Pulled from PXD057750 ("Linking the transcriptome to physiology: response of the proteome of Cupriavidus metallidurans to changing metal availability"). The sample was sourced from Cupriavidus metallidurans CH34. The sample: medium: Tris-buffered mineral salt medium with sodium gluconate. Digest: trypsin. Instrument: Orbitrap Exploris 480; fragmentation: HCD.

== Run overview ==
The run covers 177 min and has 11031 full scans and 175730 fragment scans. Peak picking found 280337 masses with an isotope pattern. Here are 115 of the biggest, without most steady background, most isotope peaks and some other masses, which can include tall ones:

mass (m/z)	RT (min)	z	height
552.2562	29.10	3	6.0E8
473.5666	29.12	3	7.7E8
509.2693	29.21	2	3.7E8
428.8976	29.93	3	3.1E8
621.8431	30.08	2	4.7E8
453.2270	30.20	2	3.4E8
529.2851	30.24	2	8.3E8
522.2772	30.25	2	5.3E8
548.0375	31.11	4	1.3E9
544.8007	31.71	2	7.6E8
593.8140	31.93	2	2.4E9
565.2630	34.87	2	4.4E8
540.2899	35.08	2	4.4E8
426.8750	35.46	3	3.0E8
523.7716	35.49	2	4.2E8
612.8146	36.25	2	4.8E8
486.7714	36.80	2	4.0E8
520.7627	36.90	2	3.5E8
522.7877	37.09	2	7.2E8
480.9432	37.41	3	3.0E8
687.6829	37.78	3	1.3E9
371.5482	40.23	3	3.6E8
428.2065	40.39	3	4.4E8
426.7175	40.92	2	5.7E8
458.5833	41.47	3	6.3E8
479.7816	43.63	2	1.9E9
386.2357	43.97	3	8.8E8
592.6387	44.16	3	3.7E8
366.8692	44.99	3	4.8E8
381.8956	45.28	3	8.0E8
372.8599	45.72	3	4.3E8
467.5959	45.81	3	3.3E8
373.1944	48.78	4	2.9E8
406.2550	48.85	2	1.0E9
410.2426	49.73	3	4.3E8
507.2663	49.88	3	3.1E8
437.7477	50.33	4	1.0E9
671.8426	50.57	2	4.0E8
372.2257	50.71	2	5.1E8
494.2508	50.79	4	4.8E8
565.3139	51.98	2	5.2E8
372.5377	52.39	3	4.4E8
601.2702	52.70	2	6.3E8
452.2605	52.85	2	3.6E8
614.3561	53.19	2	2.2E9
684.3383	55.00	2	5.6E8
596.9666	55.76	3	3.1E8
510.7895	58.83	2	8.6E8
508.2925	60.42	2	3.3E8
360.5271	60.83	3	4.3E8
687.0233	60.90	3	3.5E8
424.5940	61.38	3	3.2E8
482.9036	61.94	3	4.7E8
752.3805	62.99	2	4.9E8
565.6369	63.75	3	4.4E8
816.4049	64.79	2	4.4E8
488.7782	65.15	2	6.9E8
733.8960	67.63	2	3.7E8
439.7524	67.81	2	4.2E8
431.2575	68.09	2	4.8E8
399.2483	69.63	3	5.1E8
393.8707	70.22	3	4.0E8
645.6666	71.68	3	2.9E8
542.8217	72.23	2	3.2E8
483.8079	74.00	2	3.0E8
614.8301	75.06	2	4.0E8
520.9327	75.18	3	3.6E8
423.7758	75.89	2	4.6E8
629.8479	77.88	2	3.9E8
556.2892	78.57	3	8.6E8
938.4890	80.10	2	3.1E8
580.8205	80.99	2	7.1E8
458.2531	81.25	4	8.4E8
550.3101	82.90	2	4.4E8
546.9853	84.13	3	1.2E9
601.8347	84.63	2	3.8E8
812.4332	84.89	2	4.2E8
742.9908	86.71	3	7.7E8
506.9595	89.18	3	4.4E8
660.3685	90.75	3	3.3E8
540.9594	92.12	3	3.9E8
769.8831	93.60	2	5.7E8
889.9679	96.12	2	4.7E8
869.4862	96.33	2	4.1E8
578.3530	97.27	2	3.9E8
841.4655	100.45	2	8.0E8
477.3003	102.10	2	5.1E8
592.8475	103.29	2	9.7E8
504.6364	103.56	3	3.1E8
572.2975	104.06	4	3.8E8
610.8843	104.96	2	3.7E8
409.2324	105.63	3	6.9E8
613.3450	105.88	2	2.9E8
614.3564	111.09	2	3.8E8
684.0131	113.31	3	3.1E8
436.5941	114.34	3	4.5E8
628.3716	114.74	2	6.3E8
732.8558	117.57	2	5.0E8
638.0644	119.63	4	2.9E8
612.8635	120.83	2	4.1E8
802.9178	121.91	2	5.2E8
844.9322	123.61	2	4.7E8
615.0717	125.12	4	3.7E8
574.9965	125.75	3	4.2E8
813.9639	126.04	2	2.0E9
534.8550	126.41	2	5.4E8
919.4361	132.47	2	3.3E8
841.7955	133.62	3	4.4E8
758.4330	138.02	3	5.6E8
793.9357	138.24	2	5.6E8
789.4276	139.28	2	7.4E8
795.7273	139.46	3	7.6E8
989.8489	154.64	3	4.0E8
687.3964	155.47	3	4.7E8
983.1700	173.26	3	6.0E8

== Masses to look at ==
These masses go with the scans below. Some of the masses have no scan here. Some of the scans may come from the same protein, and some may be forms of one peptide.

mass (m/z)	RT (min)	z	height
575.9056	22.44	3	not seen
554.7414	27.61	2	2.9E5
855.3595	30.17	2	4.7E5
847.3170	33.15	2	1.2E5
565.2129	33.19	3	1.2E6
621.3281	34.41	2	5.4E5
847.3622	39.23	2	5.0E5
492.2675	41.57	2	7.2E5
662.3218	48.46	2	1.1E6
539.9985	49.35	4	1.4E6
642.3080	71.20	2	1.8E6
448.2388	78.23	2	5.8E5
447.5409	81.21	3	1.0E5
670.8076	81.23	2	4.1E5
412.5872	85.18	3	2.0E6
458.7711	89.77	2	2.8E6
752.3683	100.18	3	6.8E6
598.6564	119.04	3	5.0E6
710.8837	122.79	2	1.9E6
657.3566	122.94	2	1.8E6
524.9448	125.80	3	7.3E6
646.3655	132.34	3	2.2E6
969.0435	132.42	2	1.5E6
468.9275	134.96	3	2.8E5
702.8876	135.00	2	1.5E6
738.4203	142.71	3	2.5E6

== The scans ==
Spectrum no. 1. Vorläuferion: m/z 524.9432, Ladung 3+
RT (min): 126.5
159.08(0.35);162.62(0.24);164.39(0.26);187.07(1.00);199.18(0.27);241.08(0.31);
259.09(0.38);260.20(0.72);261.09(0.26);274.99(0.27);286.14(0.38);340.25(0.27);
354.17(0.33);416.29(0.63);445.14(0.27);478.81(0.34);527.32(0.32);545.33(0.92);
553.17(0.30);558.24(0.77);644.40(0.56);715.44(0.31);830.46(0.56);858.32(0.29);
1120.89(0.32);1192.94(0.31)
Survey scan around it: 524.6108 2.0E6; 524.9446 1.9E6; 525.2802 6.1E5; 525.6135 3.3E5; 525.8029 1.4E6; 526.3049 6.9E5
Explained peaks: nothing assigned
Plausible peptides: unassigned

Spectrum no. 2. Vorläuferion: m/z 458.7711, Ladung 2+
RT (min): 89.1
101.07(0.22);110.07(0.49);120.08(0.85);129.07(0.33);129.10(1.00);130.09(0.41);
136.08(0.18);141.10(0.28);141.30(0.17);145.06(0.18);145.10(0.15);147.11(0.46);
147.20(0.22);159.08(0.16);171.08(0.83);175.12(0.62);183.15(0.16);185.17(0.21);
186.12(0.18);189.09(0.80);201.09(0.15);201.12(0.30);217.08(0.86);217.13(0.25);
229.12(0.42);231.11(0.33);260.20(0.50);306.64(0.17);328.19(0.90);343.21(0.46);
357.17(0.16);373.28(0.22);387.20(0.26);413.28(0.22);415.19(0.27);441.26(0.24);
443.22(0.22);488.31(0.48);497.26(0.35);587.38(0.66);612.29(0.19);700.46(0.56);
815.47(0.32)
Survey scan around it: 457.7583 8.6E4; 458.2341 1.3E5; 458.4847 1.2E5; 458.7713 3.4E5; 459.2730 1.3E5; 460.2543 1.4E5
Explained peaks:
y1-18	129.10
y1-17	130.09
y1	147.11
a2	189.09
b2	217.08
y2	260.20
DIV internal	328.19
y3	373.28
DIVD internal	443.22
y4	488.31
y5	587.38
y6	700.46
Plausible peptides:
1. TDIVDILK	99%

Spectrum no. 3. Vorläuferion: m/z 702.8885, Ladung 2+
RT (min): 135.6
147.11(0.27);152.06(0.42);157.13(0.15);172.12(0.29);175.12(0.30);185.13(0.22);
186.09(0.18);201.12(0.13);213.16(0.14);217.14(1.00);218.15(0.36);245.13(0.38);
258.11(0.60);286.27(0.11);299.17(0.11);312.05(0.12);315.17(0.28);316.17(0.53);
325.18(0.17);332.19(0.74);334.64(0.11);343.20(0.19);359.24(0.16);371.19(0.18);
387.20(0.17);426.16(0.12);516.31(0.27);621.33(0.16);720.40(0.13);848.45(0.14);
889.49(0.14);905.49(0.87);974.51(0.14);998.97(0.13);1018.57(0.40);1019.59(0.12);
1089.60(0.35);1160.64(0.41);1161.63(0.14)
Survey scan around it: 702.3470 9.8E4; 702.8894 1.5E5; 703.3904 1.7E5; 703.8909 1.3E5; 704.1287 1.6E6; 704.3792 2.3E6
Explained peaks:
IA-28 internal	157.13
y1	175.12
IA internal	185.13
GQ internal	186.09
a2	217.14
b2	245.13
LGQ internal	299.17
b3	316.17
y3	359.24
b4	387.20
y5	621.33
y6	720.40
y7	848.45
y8	905.49
y9	1018.57
y10	1089.60
y11	1160.64
Plausible peptides:
1. MIAALGQVFDLAR	99%

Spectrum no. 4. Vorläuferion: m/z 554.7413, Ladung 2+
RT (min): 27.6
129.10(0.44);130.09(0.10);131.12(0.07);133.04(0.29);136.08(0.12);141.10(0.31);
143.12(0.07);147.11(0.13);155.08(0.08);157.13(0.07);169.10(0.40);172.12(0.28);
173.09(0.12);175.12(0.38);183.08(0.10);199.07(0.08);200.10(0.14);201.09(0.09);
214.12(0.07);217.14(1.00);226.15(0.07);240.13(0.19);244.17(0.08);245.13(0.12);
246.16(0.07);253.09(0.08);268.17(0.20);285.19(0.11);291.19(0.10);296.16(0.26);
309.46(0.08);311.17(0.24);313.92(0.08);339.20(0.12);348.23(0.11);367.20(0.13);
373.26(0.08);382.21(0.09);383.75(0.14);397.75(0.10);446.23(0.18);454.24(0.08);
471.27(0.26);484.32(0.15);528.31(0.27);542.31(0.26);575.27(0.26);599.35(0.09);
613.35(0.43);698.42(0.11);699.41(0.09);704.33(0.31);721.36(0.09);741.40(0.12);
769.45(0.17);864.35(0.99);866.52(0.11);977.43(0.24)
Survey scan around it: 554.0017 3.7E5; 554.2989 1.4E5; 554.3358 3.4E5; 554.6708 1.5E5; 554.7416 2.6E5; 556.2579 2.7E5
Explained peaks:
immonium C(cam)	133.04
y1	175.12
a2	217.14
b2	245.13
y4	446.23
y5	575.27
y6	704.33
y7	864.35
y8	977.43
Plausible peptides:
1. MLC[+57.0215]EEAAER	99%

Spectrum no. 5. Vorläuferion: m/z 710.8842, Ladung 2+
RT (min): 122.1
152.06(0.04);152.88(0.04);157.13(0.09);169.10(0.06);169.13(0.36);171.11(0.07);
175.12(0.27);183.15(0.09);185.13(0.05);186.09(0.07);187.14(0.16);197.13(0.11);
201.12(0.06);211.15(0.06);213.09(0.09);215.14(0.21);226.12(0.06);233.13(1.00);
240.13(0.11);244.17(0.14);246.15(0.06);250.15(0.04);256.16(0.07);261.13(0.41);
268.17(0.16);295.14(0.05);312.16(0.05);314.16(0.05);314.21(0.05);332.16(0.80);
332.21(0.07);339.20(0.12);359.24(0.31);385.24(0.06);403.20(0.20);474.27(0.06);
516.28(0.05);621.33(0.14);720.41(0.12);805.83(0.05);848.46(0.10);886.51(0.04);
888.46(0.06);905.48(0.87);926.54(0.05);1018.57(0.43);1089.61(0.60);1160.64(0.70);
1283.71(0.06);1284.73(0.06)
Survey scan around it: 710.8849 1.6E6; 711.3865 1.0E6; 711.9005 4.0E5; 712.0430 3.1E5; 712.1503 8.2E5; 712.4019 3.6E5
Against scan 3, the neutral mass is about 15.99 Da heavier. Recurring here: scan 3's y3, y5, y6, y7, y8, y9, y10 and y11. Moved by the same mass: scan 3's b2 to 261.13, b3 to 332.16, b4 to 403.20.
Explained peaks:
IA-28 internal	157.13
LG internal	171.11
y1	175.12
IA internal	185.13
GQ internal	186.09
b2-64	197.13
a2	233.13
y2	246.15
IAA internal	256.16
b2	261.13
b3-64	268.17
b3	332.16
b4-64	339.20
y3	359.24
b4	403.20
y4	474.27
b5	516.28
y5	621.33
y6	720.41
y7	848.46
y8-17	888.46
y8	905.48
y9	1018.57
y10	1089.61
y11	1160.64
Plausible peptides:
1. M[+15.9949]IAALGQVFDLAR	99%

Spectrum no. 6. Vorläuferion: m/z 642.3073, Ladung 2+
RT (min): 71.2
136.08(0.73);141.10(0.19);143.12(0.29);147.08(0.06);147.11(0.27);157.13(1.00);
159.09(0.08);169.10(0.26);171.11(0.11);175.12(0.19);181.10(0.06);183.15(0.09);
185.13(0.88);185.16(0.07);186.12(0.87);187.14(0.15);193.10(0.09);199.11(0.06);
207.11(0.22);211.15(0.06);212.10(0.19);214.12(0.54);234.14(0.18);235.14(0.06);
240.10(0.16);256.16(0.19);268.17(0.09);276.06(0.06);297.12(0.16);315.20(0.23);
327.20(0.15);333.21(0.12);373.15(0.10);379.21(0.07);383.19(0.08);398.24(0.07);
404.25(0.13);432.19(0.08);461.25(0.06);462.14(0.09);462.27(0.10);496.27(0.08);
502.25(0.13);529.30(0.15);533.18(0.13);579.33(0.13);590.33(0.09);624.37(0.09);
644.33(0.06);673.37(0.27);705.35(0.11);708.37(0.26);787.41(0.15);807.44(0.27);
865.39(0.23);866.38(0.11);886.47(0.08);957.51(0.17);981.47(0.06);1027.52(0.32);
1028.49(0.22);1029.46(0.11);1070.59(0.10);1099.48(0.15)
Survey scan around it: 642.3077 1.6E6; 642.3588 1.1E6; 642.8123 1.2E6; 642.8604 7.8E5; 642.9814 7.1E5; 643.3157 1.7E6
Explained peaks:
immonium Y	136.08
y1	147.11
a2	157.13
immonium W	159.09
b2	185.13
y2	234.14
b3	256.16
y3-18	315.20
y3	333.21
DWA internal	373.15
y4	404.25
C[+57.0215]DW internal	462.14
C[+57.0215]DWA internal	533.18
y5	590.33
y6	705.35
y7	865.39
y9	1099.48
Plausible peptides:
1. ALAYC[+57.0215]DWAVSK	99%

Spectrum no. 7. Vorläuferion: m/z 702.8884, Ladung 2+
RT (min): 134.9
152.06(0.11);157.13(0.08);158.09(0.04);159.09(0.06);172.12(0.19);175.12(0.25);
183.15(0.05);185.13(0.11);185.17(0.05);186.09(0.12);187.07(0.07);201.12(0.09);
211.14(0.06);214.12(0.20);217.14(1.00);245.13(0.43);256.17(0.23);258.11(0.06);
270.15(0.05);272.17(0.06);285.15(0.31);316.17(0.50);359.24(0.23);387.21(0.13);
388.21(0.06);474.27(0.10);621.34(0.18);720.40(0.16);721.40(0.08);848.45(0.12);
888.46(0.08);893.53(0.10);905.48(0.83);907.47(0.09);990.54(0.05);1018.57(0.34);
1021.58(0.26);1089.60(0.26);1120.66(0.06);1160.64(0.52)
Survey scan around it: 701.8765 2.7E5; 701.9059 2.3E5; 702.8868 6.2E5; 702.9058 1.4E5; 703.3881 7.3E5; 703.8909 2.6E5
The same precursor as scan 3. Shared peaks include scan 3's y3, y5, y6, y7, y8, y9, y10 and y11.
Explained peaks:
IA-28 internal	157.13
y1-17	158.09
y1	175.12
IA internal	185.13
GQ internal	186.09
a2	217.14
b2	245.13
IAA internal	256.17
GQV internal	285.15
b3	316.17
y3	359.24
b4	387.21
y4	474.27
y5	621.34
y6	720.40
y7	848.45
y8-17	888.46
y8	905.48
y9	1018.57
y10	1089.60
y11	1160.64
Plausible peptides:
1. MIAALGQVFDLAR	99%

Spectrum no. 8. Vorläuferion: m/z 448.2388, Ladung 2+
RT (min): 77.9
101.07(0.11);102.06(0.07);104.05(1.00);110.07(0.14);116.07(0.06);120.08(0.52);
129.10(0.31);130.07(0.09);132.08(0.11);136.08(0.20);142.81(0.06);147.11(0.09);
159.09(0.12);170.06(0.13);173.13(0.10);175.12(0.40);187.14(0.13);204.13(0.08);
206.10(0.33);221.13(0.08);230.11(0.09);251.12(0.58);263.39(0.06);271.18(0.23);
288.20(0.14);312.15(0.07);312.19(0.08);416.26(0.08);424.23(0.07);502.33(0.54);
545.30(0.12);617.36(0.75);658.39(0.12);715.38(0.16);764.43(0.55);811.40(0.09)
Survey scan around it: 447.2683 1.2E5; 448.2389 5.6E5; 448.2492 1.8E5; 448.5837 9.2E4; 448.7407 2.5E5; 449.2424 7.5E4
Explained peaks:
immonium M	104.05
immonium F	120.08
y1	175.12
a2	251.12
y2-17	271.18
y2	288.20
y4	502.33
y5	617.36
y6	764.43
Plausible peptides:
1. MFDTILR	90%

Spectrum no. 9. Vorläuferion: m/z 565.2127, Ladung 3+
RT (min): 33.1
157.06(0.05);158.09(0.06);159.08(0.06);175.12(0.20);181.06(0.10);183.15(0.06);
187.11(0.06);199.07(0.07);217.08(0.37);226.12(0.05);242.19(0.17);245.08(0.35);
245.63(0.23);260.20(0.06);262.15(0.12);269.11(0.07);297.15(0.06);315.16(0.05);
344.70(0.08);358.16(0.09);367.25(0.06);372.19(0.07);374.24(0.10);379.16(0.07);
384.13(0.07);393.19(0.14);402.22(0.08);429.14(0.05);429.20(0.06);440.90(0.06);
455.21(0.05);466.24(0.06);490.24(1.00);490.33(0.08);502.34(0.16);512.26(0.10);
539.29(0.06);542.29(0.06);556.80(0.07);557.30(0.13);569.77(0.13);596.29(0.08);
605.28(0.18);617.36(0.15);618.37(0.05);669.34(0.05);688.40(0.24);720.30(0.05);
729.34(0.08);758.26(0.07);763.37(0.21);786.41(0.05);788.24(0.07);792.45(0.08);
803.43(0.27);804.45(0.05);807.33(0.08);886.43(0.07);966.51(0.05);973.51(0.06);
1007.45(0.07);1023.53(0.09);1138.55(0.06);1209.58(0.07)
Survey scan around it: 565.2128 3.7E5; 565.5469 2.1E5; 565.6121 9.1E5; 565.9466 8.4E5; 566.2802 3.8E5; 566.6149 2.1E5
Explained peaks:
y1-17	158.09
y1	175.12
a2	187.11
y4^2	245.63
y2	262.15
DMH internal	384.13
y3	393.19
MHC[+57.0215] internal	429.14
y4	490.24
y6	720.30
b6	758.26
y7	807.33
Plausible peptides:
1. VDMHC[+57.0215]DESDDPMSR	99%

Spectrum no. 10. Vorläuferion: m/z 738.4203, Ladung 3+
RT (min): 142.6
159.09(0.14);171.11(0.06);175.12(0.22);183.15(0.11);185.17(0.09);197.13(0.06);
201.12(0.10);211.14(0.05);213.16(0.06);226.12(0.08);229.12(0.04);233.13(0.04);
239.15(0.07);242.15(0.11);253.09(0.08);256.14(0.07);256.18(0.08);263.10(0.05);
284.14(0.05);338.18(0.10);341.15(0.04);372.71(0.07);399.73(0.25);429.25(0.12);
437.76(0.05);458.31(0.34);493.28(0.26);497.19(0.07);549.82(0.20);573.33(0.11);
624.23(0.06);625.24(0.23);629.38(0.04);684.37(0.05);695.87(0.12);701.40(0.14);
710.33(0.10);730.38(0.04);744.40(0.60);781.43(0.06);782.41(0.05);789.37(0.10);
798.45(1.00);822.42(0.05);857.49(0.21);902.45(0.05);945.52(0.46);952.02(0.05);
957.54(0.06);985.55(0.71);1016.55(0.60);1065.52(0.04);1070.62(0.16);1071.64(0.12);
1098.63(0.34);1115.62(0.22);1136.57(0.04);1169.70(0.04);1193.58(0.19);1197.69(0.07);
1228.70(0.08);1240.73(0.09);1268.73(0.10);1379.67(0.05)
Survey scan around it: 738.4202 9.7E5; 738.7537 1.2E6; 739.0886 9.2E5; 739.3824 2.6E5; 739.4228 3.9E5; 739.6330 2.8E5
Explained peaks:
VA internal	171.11
y1	175.12
LV-28 internal	185.17
LD-28 internal	201.12
LV internal	213.16
PQ internal	226.12
LD internal	229.12
b2-17	239.15
LQ internal	242.15
b2	256.18
b6^2	372.71
y7^2	399.73
b7^2	429.25
y4	458.31
b8^2	493.28
b9^2	549.82
y5	573.33
b5	629.38
y6-17	684.37
y6	701.40
PYLDLQ internal	730.38
b6	744.40
y7	798.45
b7	857.49
y8	945.52
b8	985.55
y9	1016.55
b9	1098.63
y10	1115.62
y11	1228.70
a11	1240.73
b11	1268.73
Plausible peptides:
1. VRPYLDLQLVAFPQDGLLR	99%

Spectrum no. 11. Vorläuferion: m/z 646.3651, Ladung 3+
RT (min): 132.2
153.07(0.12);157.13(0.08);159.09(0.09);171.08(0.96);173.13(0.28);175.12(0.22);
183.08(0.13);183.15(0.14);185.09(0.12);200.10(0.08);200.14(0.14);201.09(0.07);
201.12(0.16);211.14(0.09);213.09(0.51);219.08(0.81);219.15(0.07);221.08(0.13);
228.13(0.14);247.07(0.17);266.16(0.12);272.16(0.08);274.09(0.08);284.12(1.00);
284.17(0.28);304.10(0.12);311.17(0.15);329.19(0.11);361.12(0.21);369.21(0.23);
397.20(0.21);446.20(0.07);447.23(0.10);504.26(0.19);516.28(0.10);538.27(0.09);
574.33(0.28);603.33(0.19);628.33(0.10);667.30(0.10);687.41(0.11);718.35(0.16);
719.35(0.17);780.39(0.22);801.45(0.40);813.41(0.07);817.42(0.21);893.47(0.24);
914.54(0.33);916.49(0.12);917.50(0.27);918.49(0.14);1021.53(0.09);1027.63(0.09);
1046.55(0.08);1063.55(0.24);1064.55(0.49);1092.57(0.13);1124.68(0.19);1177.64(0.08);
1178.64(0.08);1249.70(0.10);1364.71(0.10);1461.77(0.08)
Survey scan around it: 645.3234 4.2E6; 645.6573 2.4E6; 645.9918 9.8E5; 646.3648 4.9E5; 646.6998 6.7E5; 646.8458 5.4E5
Explained peaks:
y1	175.12
b2-18	183.08
b2	201.09
y5	574.33
b7	628.33
y6	687.41
y7	801.45
b9	813.41
y8	914.54
y9	1027.63
y10	1124.68
Plausible peptides:
1. EAGVSAIANPLINITLQGR	99%
Looks chimeric with: DMGGIPDAIFVVDVGYHK/3 at m/z 644.99, with b2 247.07, y2 284.17, b3 304.10, b4 361.12, y4 504.26, y5 603.33, y6 718.35, y7 817.42, y8 916.49, y9 1063.55

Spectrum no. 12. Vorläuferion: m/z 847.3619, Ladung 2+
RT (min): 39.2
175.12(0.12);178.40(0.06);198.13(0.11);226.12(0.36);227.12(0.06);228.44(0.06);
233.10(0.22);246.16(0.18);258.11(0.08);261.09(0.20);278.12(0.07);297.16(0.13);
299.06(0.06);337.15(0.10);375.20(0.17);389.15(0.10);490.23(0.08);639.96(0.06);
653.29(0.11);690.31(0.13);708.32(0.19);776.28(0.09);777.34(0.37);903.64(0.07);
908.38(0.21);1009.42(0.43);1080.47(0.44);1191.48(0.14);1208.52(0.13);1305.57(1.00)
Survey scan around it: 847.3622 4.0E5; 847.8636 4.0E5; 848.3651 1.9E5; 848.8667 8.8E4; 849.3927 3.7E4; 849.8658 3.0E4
Explained peaks:
y1	175.12
QP-28 internal	198.13
QP internal	226.12
a2	233.10
y2	246.16
EQ internal	258.11
b2	261.09
PQA internal	297.16
y3	375.20
b3	389.15
y4	490.23
y12^2	653.29
y6	690.31
y13-18^2	708.32
y7	777.34
y8	908.38
y9	1009.42
y10	1080.47
y11-17	1191.48
y11	1208.52
y12	1305.57
Plausible peptides:
1. MEQPQATMSAEDEAR	99%

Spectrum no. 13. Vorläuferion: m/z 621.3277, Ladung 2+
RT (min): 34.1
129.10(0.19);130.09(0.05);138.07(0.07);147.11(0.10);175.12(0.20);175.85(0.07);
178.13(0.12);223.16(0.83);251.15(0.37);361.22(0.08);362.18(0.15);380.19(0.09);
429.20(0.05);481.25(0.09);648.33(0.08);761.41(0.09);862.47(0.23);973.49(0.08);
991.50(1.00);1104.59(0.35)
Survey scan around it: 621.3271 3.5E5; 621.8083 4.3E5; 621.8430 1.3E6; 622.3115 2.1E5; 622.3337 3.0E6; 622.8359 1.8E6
Explained peaks:
y1	175.12
a2	223.16
b2	251.15
y3	361.22
b3-18	362.18
b3	380.19
y6	648.33
y7	761.41
y8	862.47
y9-18	973.49
y9	991.50
y10	1104.59
Plausible peptides:
1. HIETLASESVR	99%

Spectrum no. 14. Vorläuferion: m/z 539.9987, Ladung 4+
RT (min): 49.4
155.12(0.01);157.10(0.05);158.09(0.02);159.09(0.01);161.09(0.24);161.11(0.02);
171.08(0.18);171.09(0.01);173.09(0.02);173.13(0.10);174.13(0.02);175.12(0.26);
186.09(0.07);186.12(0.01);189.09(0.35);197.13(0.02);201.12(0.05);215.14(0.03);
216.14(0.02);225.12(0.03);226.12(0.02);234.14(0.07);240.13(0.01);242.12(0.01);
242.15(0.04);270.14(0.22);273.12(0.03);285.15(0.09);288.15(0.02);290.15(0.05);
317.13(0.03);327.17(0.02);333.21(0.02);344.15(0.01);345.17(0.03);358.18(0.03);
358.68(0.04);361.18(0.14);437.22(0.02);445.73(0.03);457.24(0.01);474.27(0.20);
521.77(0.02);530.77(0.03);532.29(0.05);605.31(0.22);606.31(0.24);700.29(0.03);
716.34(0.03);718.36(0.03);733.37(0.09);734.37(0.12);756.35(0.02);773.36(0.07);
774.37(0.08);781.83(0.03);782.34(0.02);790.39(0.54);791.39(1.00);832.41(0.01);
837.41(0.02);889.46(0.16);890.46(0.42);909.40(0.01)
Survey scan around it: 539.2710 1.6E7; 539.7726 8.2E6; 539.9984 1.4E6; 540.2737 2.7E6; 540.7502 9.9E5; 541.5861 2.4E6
Explained peaks:
a2	173.13
b2	201.12
y2-18	216.14
y2	234.14
b3-18	240.13
b4-18	327.17
y3	333.21
b4	345.17
y6-17	756.35
y6	773.36
y13^2	781.83
Plausible peptides:
1. VTGSHLTSMHSMDNYYVSK	90%
Looks chimeric with: STVGQMLADR/2 at m/z 539.27, with y1 175.12, b2 189.09, b3 288.15, y2 290.15, y3 361.18, y4 474.27, y5 605.31, y7 790.39

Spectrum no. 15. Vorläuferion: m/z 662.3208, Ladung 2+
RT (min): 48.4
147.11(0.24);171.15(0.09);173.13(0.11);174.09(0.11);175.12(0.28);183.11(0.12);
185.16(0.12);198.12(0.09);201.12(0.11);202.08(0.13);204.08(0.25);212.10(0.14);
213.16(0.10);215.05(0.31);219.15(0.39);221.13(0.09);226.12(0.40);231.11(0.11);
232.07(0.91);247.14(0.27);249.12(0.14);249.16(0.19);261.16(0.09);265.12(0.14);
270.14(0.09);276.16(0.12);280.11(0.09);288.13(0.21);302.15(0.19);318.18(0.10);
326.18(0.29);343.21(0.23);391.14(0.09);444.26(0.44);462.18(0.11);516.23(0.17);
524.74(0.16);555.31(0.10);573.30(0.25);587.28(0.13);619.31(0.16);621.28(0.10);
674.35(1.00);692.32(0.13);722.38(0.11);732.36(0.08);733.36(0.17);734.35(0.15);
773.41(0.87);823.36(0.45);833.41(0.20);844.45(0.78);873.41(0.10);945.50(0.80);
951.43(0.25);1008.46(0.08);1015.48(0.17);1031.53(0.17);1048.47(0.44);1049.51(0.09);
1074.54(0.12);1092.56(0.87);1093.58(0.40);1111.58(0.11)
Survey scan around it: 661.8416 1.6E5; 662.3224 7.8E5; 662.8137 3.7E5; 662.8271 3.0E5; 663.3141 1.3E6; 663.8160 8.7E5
Explained peaks:
VT-28 internal	173.13
y1	175.12
VT-18 internal	183.11
VT internal	201.12
a2	204.08
FT-28 internal	221.13
FT-18 internal	231.11
b2	232.07
FT internal	249.12
TPA internal	270.14
y3-17	326.18
y3	343.21
y4	444.26
b4-18	462.18
y5	573.30
y6	674.35
y7	773.41
y8	844.45
y9	945.50
y10	1092.56
Plausible peptides:
1. AC[+57.0215]FTAVTETPAR	99%

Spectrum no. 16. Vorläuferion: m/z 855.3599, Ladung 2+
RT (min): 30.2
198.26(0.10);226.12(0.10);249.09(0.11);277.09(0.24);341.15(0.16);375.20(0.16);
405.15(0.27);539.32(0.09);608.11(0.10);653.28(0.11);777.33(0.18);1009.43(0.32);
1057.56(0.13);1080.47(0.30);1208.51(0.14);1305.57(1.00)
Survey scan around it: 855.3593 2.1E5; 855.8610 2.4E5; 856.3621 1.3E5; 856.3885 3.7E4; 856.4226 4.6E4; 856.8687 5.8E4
Compared with scan 12, this peptide measures about 16.00 Da heavier. Shared peaks include scan 12's y3, y7, y9, y10, y11, y12 and y12^2. Shifted by that mass: scan 12's b2 to 277.09, b3 to 405.15.
Explained peaks:
QP internal	226.12
a2	249.09
b2	277.09
b3-64	341.15
y3	375.20
b3	405.15
y12^2	653.28
y7	777.33
y9	1009.43
y10	1080.47
y11	1208.51
y12	1305.57
Plausible peptides:
1. M[+15.9949]EQPQATMSAEDEAR	99%

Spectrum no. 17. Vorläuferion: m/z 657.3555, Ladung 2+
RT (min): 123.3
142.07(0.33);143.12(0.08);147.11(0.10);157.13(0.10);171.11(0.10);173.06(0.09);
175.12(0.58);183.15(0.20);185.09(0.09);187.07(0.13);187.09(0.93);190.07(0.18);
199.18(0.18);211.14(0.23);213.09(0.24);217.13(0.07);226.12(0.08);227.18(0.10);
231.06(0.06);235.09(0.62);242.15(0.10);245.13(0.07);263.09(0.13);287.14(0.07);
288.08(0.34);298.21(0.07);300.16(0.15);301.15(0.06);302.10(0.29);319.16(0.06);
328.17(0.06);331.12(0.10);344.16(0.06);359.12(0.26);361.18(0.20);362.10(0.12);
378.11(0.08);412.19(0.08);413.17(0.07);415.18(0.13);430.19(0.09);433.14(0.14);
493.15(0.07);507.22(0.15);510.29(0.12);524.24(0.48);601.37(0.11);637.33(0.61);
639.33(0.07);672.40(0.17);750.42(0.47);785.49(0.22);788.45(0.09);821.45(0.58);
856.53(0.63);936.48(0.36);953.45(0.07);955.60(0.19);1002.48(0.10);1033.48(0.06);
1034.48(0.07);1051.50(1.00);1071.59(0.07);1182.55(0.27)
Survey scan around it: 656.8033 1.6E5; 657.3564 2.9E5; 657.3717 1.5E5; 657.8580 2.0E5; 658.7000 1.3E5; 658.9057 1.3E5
Explained peaks:
b2	173.06
y1	175.12
AVA internal	242.15
y2-17	287.14
b3	288.08
ALI internal	298.21
a4	331.12
b4	359.12
y5	601.37
y6	672.40
y7	785.49
y8	856.53
y9	955.60
Plausible peptides:
1. N[+0.9840]GDAVALAALIER	98%

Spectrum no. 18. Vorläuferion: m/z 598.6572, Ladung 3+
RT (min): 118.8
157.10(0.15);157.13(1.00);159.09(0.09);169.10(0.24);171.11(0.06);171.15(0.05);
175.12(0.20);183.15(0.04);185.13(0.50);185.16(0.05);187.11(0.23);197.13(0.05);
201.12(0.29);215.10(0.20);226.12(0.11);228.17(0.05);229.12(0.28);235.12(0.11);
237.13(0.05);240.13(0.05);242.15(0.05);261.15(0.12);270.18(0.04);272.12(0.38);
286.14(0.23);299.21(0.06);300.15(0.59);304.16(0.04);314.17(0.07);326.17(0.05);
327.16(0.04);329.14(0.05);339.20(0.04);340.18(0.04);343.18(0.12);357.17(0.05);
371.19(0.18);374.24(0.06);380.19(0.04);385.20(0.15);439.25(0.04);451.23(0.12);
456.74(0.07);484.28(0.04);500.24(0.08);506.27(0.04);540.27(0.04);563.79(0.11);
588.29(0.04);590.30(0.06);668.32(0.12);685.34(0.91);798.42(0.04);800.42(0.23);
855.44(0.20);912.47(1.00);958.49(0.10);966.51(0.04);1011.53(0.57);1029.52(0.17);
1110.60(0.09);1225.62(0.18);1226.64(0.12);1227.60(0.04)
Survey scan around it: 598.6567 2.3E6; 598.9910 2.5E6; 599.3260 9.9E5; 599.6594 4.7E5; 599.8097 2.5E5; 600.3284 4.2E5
Explained peaks:
GV internal	157.10
a2	157.13
LG internal	171.11
y1	175.12
b2	185.13
VD-28 internal	187.11
LD-28 internal	201.12
VD internal	215.10
y3^2	226.12
LD internal	229.12
PH internal	235.12
GVD internal	272.12
DLG internal	286.14
b3	300.15
y2	304.16
VDV internal	314.17
y5^2	343.18
GVDV internal	371.19
DLGV internal	385.20
y3	451.23
y8^2	456.74
y9^2	506.27
y4	588.29
y5-17	668.32
y5	685.34
y6	798.42
y7	855.44
y8	912.47
y9	1011.53
y10	1110.60
y11	1225.62
Plausible peptides:
1. ALDLGVDVVGGIPHFER	99%

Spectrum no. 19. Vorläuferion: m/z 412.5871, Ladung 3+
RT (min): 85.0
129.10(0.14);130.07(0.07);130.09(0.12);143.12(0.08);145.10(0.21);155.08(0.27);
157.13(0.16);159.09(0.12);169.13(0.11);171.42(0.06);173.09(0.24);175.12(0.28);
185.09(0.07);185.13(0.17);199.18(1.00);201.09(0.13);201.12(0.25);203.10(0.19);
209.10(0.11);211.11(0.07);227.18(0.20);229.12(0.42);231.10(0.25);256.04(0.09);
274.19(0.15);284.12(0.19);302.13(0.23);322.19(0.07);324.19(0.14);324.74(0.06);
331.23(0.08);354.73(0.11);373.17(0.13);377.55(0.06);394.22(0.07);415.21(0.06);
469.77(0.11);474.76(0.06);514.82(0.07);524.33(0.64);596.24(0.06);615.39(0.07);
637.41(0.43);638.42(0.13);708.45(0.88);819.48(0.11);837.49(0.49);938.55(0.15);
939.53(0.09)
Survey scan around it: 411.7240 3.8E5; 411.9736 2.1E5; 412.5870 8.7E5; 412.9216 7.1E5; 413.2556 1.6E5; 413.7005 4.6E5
Explained peaks:
AT-28 internal	145.10
AT-18 internal	155.08
LA-28 internal	157.13
AT internal	173.09
y1	175.12
LA internal	185.13
a2	199.18
EA internal	201.09
TE-28 internal	203.10
b2	227.18
TE internal	231.10
y2	274.19
ATE-18 internal	284.12
ATE internal	302.13
y6^2	354.73
ATEA internal	373.17
y3-17	394.22
y8^2	469.77
y4	524.33
y5	637.41
y6	708.45
y7-18	819.48
y7	837.49
y8	938.55
Plausible peptides:
1. LLATEALLHVR	99%

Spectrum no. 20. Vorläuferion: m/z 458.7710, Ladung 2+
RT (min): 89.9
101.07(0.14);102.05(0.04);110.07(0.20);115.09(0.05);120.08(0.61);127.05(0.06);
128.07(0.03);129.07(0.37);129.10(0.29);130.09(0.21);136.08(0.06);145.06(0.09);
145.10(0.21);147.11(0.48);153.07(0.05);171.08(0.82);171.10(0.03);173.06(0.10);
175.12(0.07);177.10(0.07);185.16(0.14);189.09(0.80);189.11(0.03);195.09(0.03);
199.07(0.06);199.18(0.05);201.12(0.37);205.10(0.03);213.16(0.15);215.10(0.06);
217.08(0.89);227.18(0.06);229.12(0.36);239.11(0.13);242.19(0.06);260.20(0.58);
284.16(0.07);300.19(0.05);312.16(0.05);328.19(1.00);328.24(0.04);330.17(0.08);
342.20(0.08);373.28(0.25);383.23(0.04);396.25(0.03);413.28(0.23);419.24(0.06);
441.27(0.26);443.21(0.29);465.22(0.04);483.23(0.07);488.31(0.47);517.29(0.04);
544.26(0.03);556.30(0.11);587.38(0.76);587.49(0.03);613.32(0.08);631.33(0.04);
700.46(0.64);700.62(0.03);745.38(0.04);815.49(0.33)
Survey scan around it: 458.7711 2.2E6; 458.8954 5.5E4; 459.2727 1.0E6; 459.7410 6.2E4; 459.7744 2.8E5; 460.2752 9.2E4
Same precursor as scan 2. The peaks in common include that scan's b2, y1, y2, y3, y4, y5 and y6.
Explained peaks:
y1-18	129.10
y1-17	130.09
y1	147.11
IV-28 internal	185.16
a2	189.09
b2-18	199.07
IL-28 internal	199.18
DI-28 internal	201.12
IV internal	213.16
VD internal	215.10
b2	217.08
IL internal	227.18
DI internal	229.12
y2-18	242.19
y2	260.20
b3-18	312.16
DIV internal	328.19
b3	330.17
DIL internal	342.20
y3	373.28
IVDI internal	441.27
DIVD internal	443.21
y4	488.31
b5	544.26
y5	587.38
y6	700.46
y7	815.49
Plausible peptides:
1. TDIVDILK	99%

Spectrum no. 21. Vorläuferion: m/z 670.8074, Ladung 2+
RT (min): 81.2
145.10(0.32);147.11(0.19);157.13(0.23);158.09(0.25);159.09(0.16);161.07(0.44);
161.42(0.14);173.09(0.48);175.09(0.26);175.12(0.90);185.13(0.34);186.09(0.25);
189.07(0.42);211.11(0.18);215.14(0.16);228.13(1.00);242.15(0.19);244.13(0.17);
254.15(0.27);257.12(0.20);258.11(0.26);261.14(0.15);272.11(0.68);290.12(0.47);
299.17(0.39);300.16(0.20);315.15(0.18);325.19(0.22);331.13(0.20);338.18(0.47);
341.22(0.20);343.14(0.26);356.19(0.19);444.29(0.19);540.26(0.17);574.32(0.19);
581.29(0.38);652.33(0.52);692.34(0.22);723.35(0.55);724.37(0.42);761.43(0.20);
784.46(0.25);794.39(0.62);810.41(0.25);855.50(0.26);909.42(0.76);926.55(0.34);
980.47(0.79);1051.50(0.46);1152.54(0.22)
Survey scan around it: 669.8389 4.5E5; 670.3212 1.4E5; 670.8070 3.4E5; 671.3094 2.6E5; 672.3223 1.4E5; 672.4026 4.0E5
Explained peaks:
TA-28 internal	145.10
y1-17	158.09
a2	161.07
TA internal	173.09
y1	175.12
b2	189.07
TAA internal	244.13
AAD internal	258.11
b3-18	272.11
b3	290.12
b4-18	343.14
y5	581.29
y6	652.33
y7	723.35
y8	794.39
y9	909.42
y10	980.47
y11	1051.50
y12	1152.54
Plausible peptides:
1. GMTAADAAAFMAGR	99%

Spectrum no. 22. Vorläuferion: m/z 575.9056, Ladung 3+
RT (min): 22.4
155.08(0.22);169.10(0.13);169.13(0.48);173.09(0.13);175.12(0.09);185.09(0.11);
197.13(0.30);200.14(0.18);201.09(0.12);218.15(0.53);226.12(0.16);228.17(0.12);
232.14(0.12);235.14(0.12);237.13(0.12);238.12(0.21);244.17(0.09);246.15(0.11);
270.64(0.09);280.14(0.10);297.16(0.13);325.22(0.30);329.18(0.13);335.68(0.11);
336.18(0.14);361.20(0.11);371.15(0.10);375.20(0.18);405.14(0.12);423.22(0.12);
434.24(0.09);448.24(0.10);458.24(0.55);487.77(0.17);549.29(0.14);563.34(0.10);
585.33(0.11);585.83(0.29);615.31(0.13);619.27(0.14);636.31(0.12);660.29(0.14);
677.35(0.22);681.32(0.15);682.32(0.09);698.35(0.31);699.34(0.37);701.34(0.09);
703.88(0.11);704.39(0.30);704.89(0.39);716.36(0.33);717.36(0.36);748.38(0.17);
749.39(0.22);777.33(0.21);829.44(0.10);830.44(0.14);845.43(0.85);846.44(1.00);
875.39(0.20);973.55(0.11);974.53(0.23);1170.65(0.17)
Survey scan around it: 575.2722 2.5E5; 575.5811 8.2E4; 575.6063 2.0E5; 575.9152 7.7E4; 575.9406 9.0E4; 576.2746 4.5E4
Against scan 16, this peptide measures about 15.99 Da heavier. The peaks in common include that scan's b3, y3 and y7.
Explained peaks:
y1	175.12
y2	246.15
y3	375.20
b3	405.14
y5	619.27
y7	777.33
Plausible peptides:
1. M[+15.9949]EQPQATM[+15.9949]SAEDEAR	90%

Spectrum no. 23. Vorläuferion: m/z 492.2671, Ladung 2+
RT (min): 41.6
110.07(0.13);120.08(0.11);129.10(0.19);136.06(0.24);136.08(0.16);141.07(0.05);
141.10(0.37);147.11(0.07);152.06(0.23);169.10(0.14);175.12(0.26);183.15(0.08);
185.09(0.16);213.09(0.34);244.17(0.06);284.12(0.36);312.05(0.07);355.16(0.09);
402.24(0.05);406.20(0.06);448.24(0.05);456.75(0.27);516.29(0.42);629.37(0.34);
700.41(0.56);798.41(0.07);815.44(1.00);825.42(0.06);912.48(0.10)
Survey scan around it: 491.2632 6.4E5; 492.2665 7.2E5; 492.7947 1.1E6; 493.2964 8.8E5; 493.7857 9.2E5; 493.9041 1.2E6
Explained peaks:
a2	141.10
b2	169.10
y1	175.12
PD-28 internal	185.09
PD internal	213.09
b3	284.12
b4	355.16
y3	402.24
y8-17^2	448.24
y8^2	456.75
y4	516.29
y5	629.37
y6	700.41
y7-17	798.41
y7	815.44
y8	912.48
Plausible peptides:
1. APDALNNLR	99%

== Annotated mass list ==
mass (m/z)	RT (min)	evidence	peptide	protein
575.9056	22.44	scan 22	M[+15.9949]EQPQATM[+15.9949]SAEDEAR	Uncharacterized protein (Q1LBL7)
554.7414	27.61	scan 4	MLC[+57.0215]EEAAER	codA
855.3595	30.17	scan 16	M[+15.9949]EQPQATMSAEDEAR	Uncharacterized protein (Q1LBL7)
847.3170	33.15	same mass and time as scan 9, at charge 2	VDMHC[+57.0215]DESDDPMSR	codA
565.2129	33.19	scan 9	VDMHC[+57.0215]DESDDPMSR	codA
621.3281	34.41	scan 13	HIETLASESVR	codA
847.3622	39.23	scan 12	MEQPQATMSAEDEAR	Uncharacterized protein (Q1LBL7)
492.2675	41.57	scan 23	APDALNNLR	codA
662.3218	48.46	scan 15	AC[+57.0215]FTAVTETPAR	codA
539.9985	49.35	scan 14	VTGSHLTSMHSMDNYYVSK	codA
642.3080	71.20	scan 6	ALAYC[+57.0215]DWAVSK	codA
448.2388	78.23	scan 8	MFDTILR	codA
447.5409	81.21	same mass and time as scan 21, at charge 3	GMTAADAAAFMAGR	Uncharacterized protein (Q1LBL7)
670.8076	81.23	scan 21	GMTAADAAAFMAGR	Uncharacterized protein (Q1LBL7)
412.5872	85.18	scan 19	LLATEALLHVR	codA
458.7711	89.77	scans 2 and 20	TDIVDILK	Uncharacterized protein (Q1LBL7)
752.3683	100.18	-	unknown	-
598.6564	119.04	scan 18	ALDLGVDVVGGIPHFER	codA
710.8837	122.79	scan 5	M[+15.9949]IAALGQVFDLAR	Uncharacterized protein (Q1LBL7)
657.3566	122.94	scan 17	N[+0.9840]GDAVALAALIER	Uncharacterized protein (Q1LBL7)
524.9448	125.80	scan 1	unknown	-
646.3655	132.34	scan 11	EAGVSAIANPLINITLQGR	codA
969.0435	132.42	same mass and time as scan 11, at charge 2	EAGVSAIANPLINITLQGR	codA
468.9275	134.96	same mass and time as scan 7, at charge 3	MIAALGQVFDLAR	Uncharacterized protein (Q1LBL7)
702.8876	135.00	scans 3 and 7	MIAALGQVFDLAR	Uncharacterized protein (Q1LBL7)
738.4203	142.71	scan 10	VRPYLDLQLVAFPQDGLLR	codA

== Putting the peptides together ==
- Scans 2, 3, 5, 7, 12, 16, 17, 20, 21 and 22: 5 peptides of Uncharacterized protein (Rmet_5600, Q1LBL7). These scans cover residues 2-42, 132-139 and 152-165 of its 170 residues.
- Scans 4, 6, 8, 9, 10, 11, 13, 14, 15, 18, 19 and 23: 12 peptides of Cytosine deaminase (codA, Q1LEJ6). These scans cover residues 1-7, 100-110, 126-136, 139-166, 168-184, 195-203, 207-231, 238-256, 263-281 and 344-355 of its 426 residues.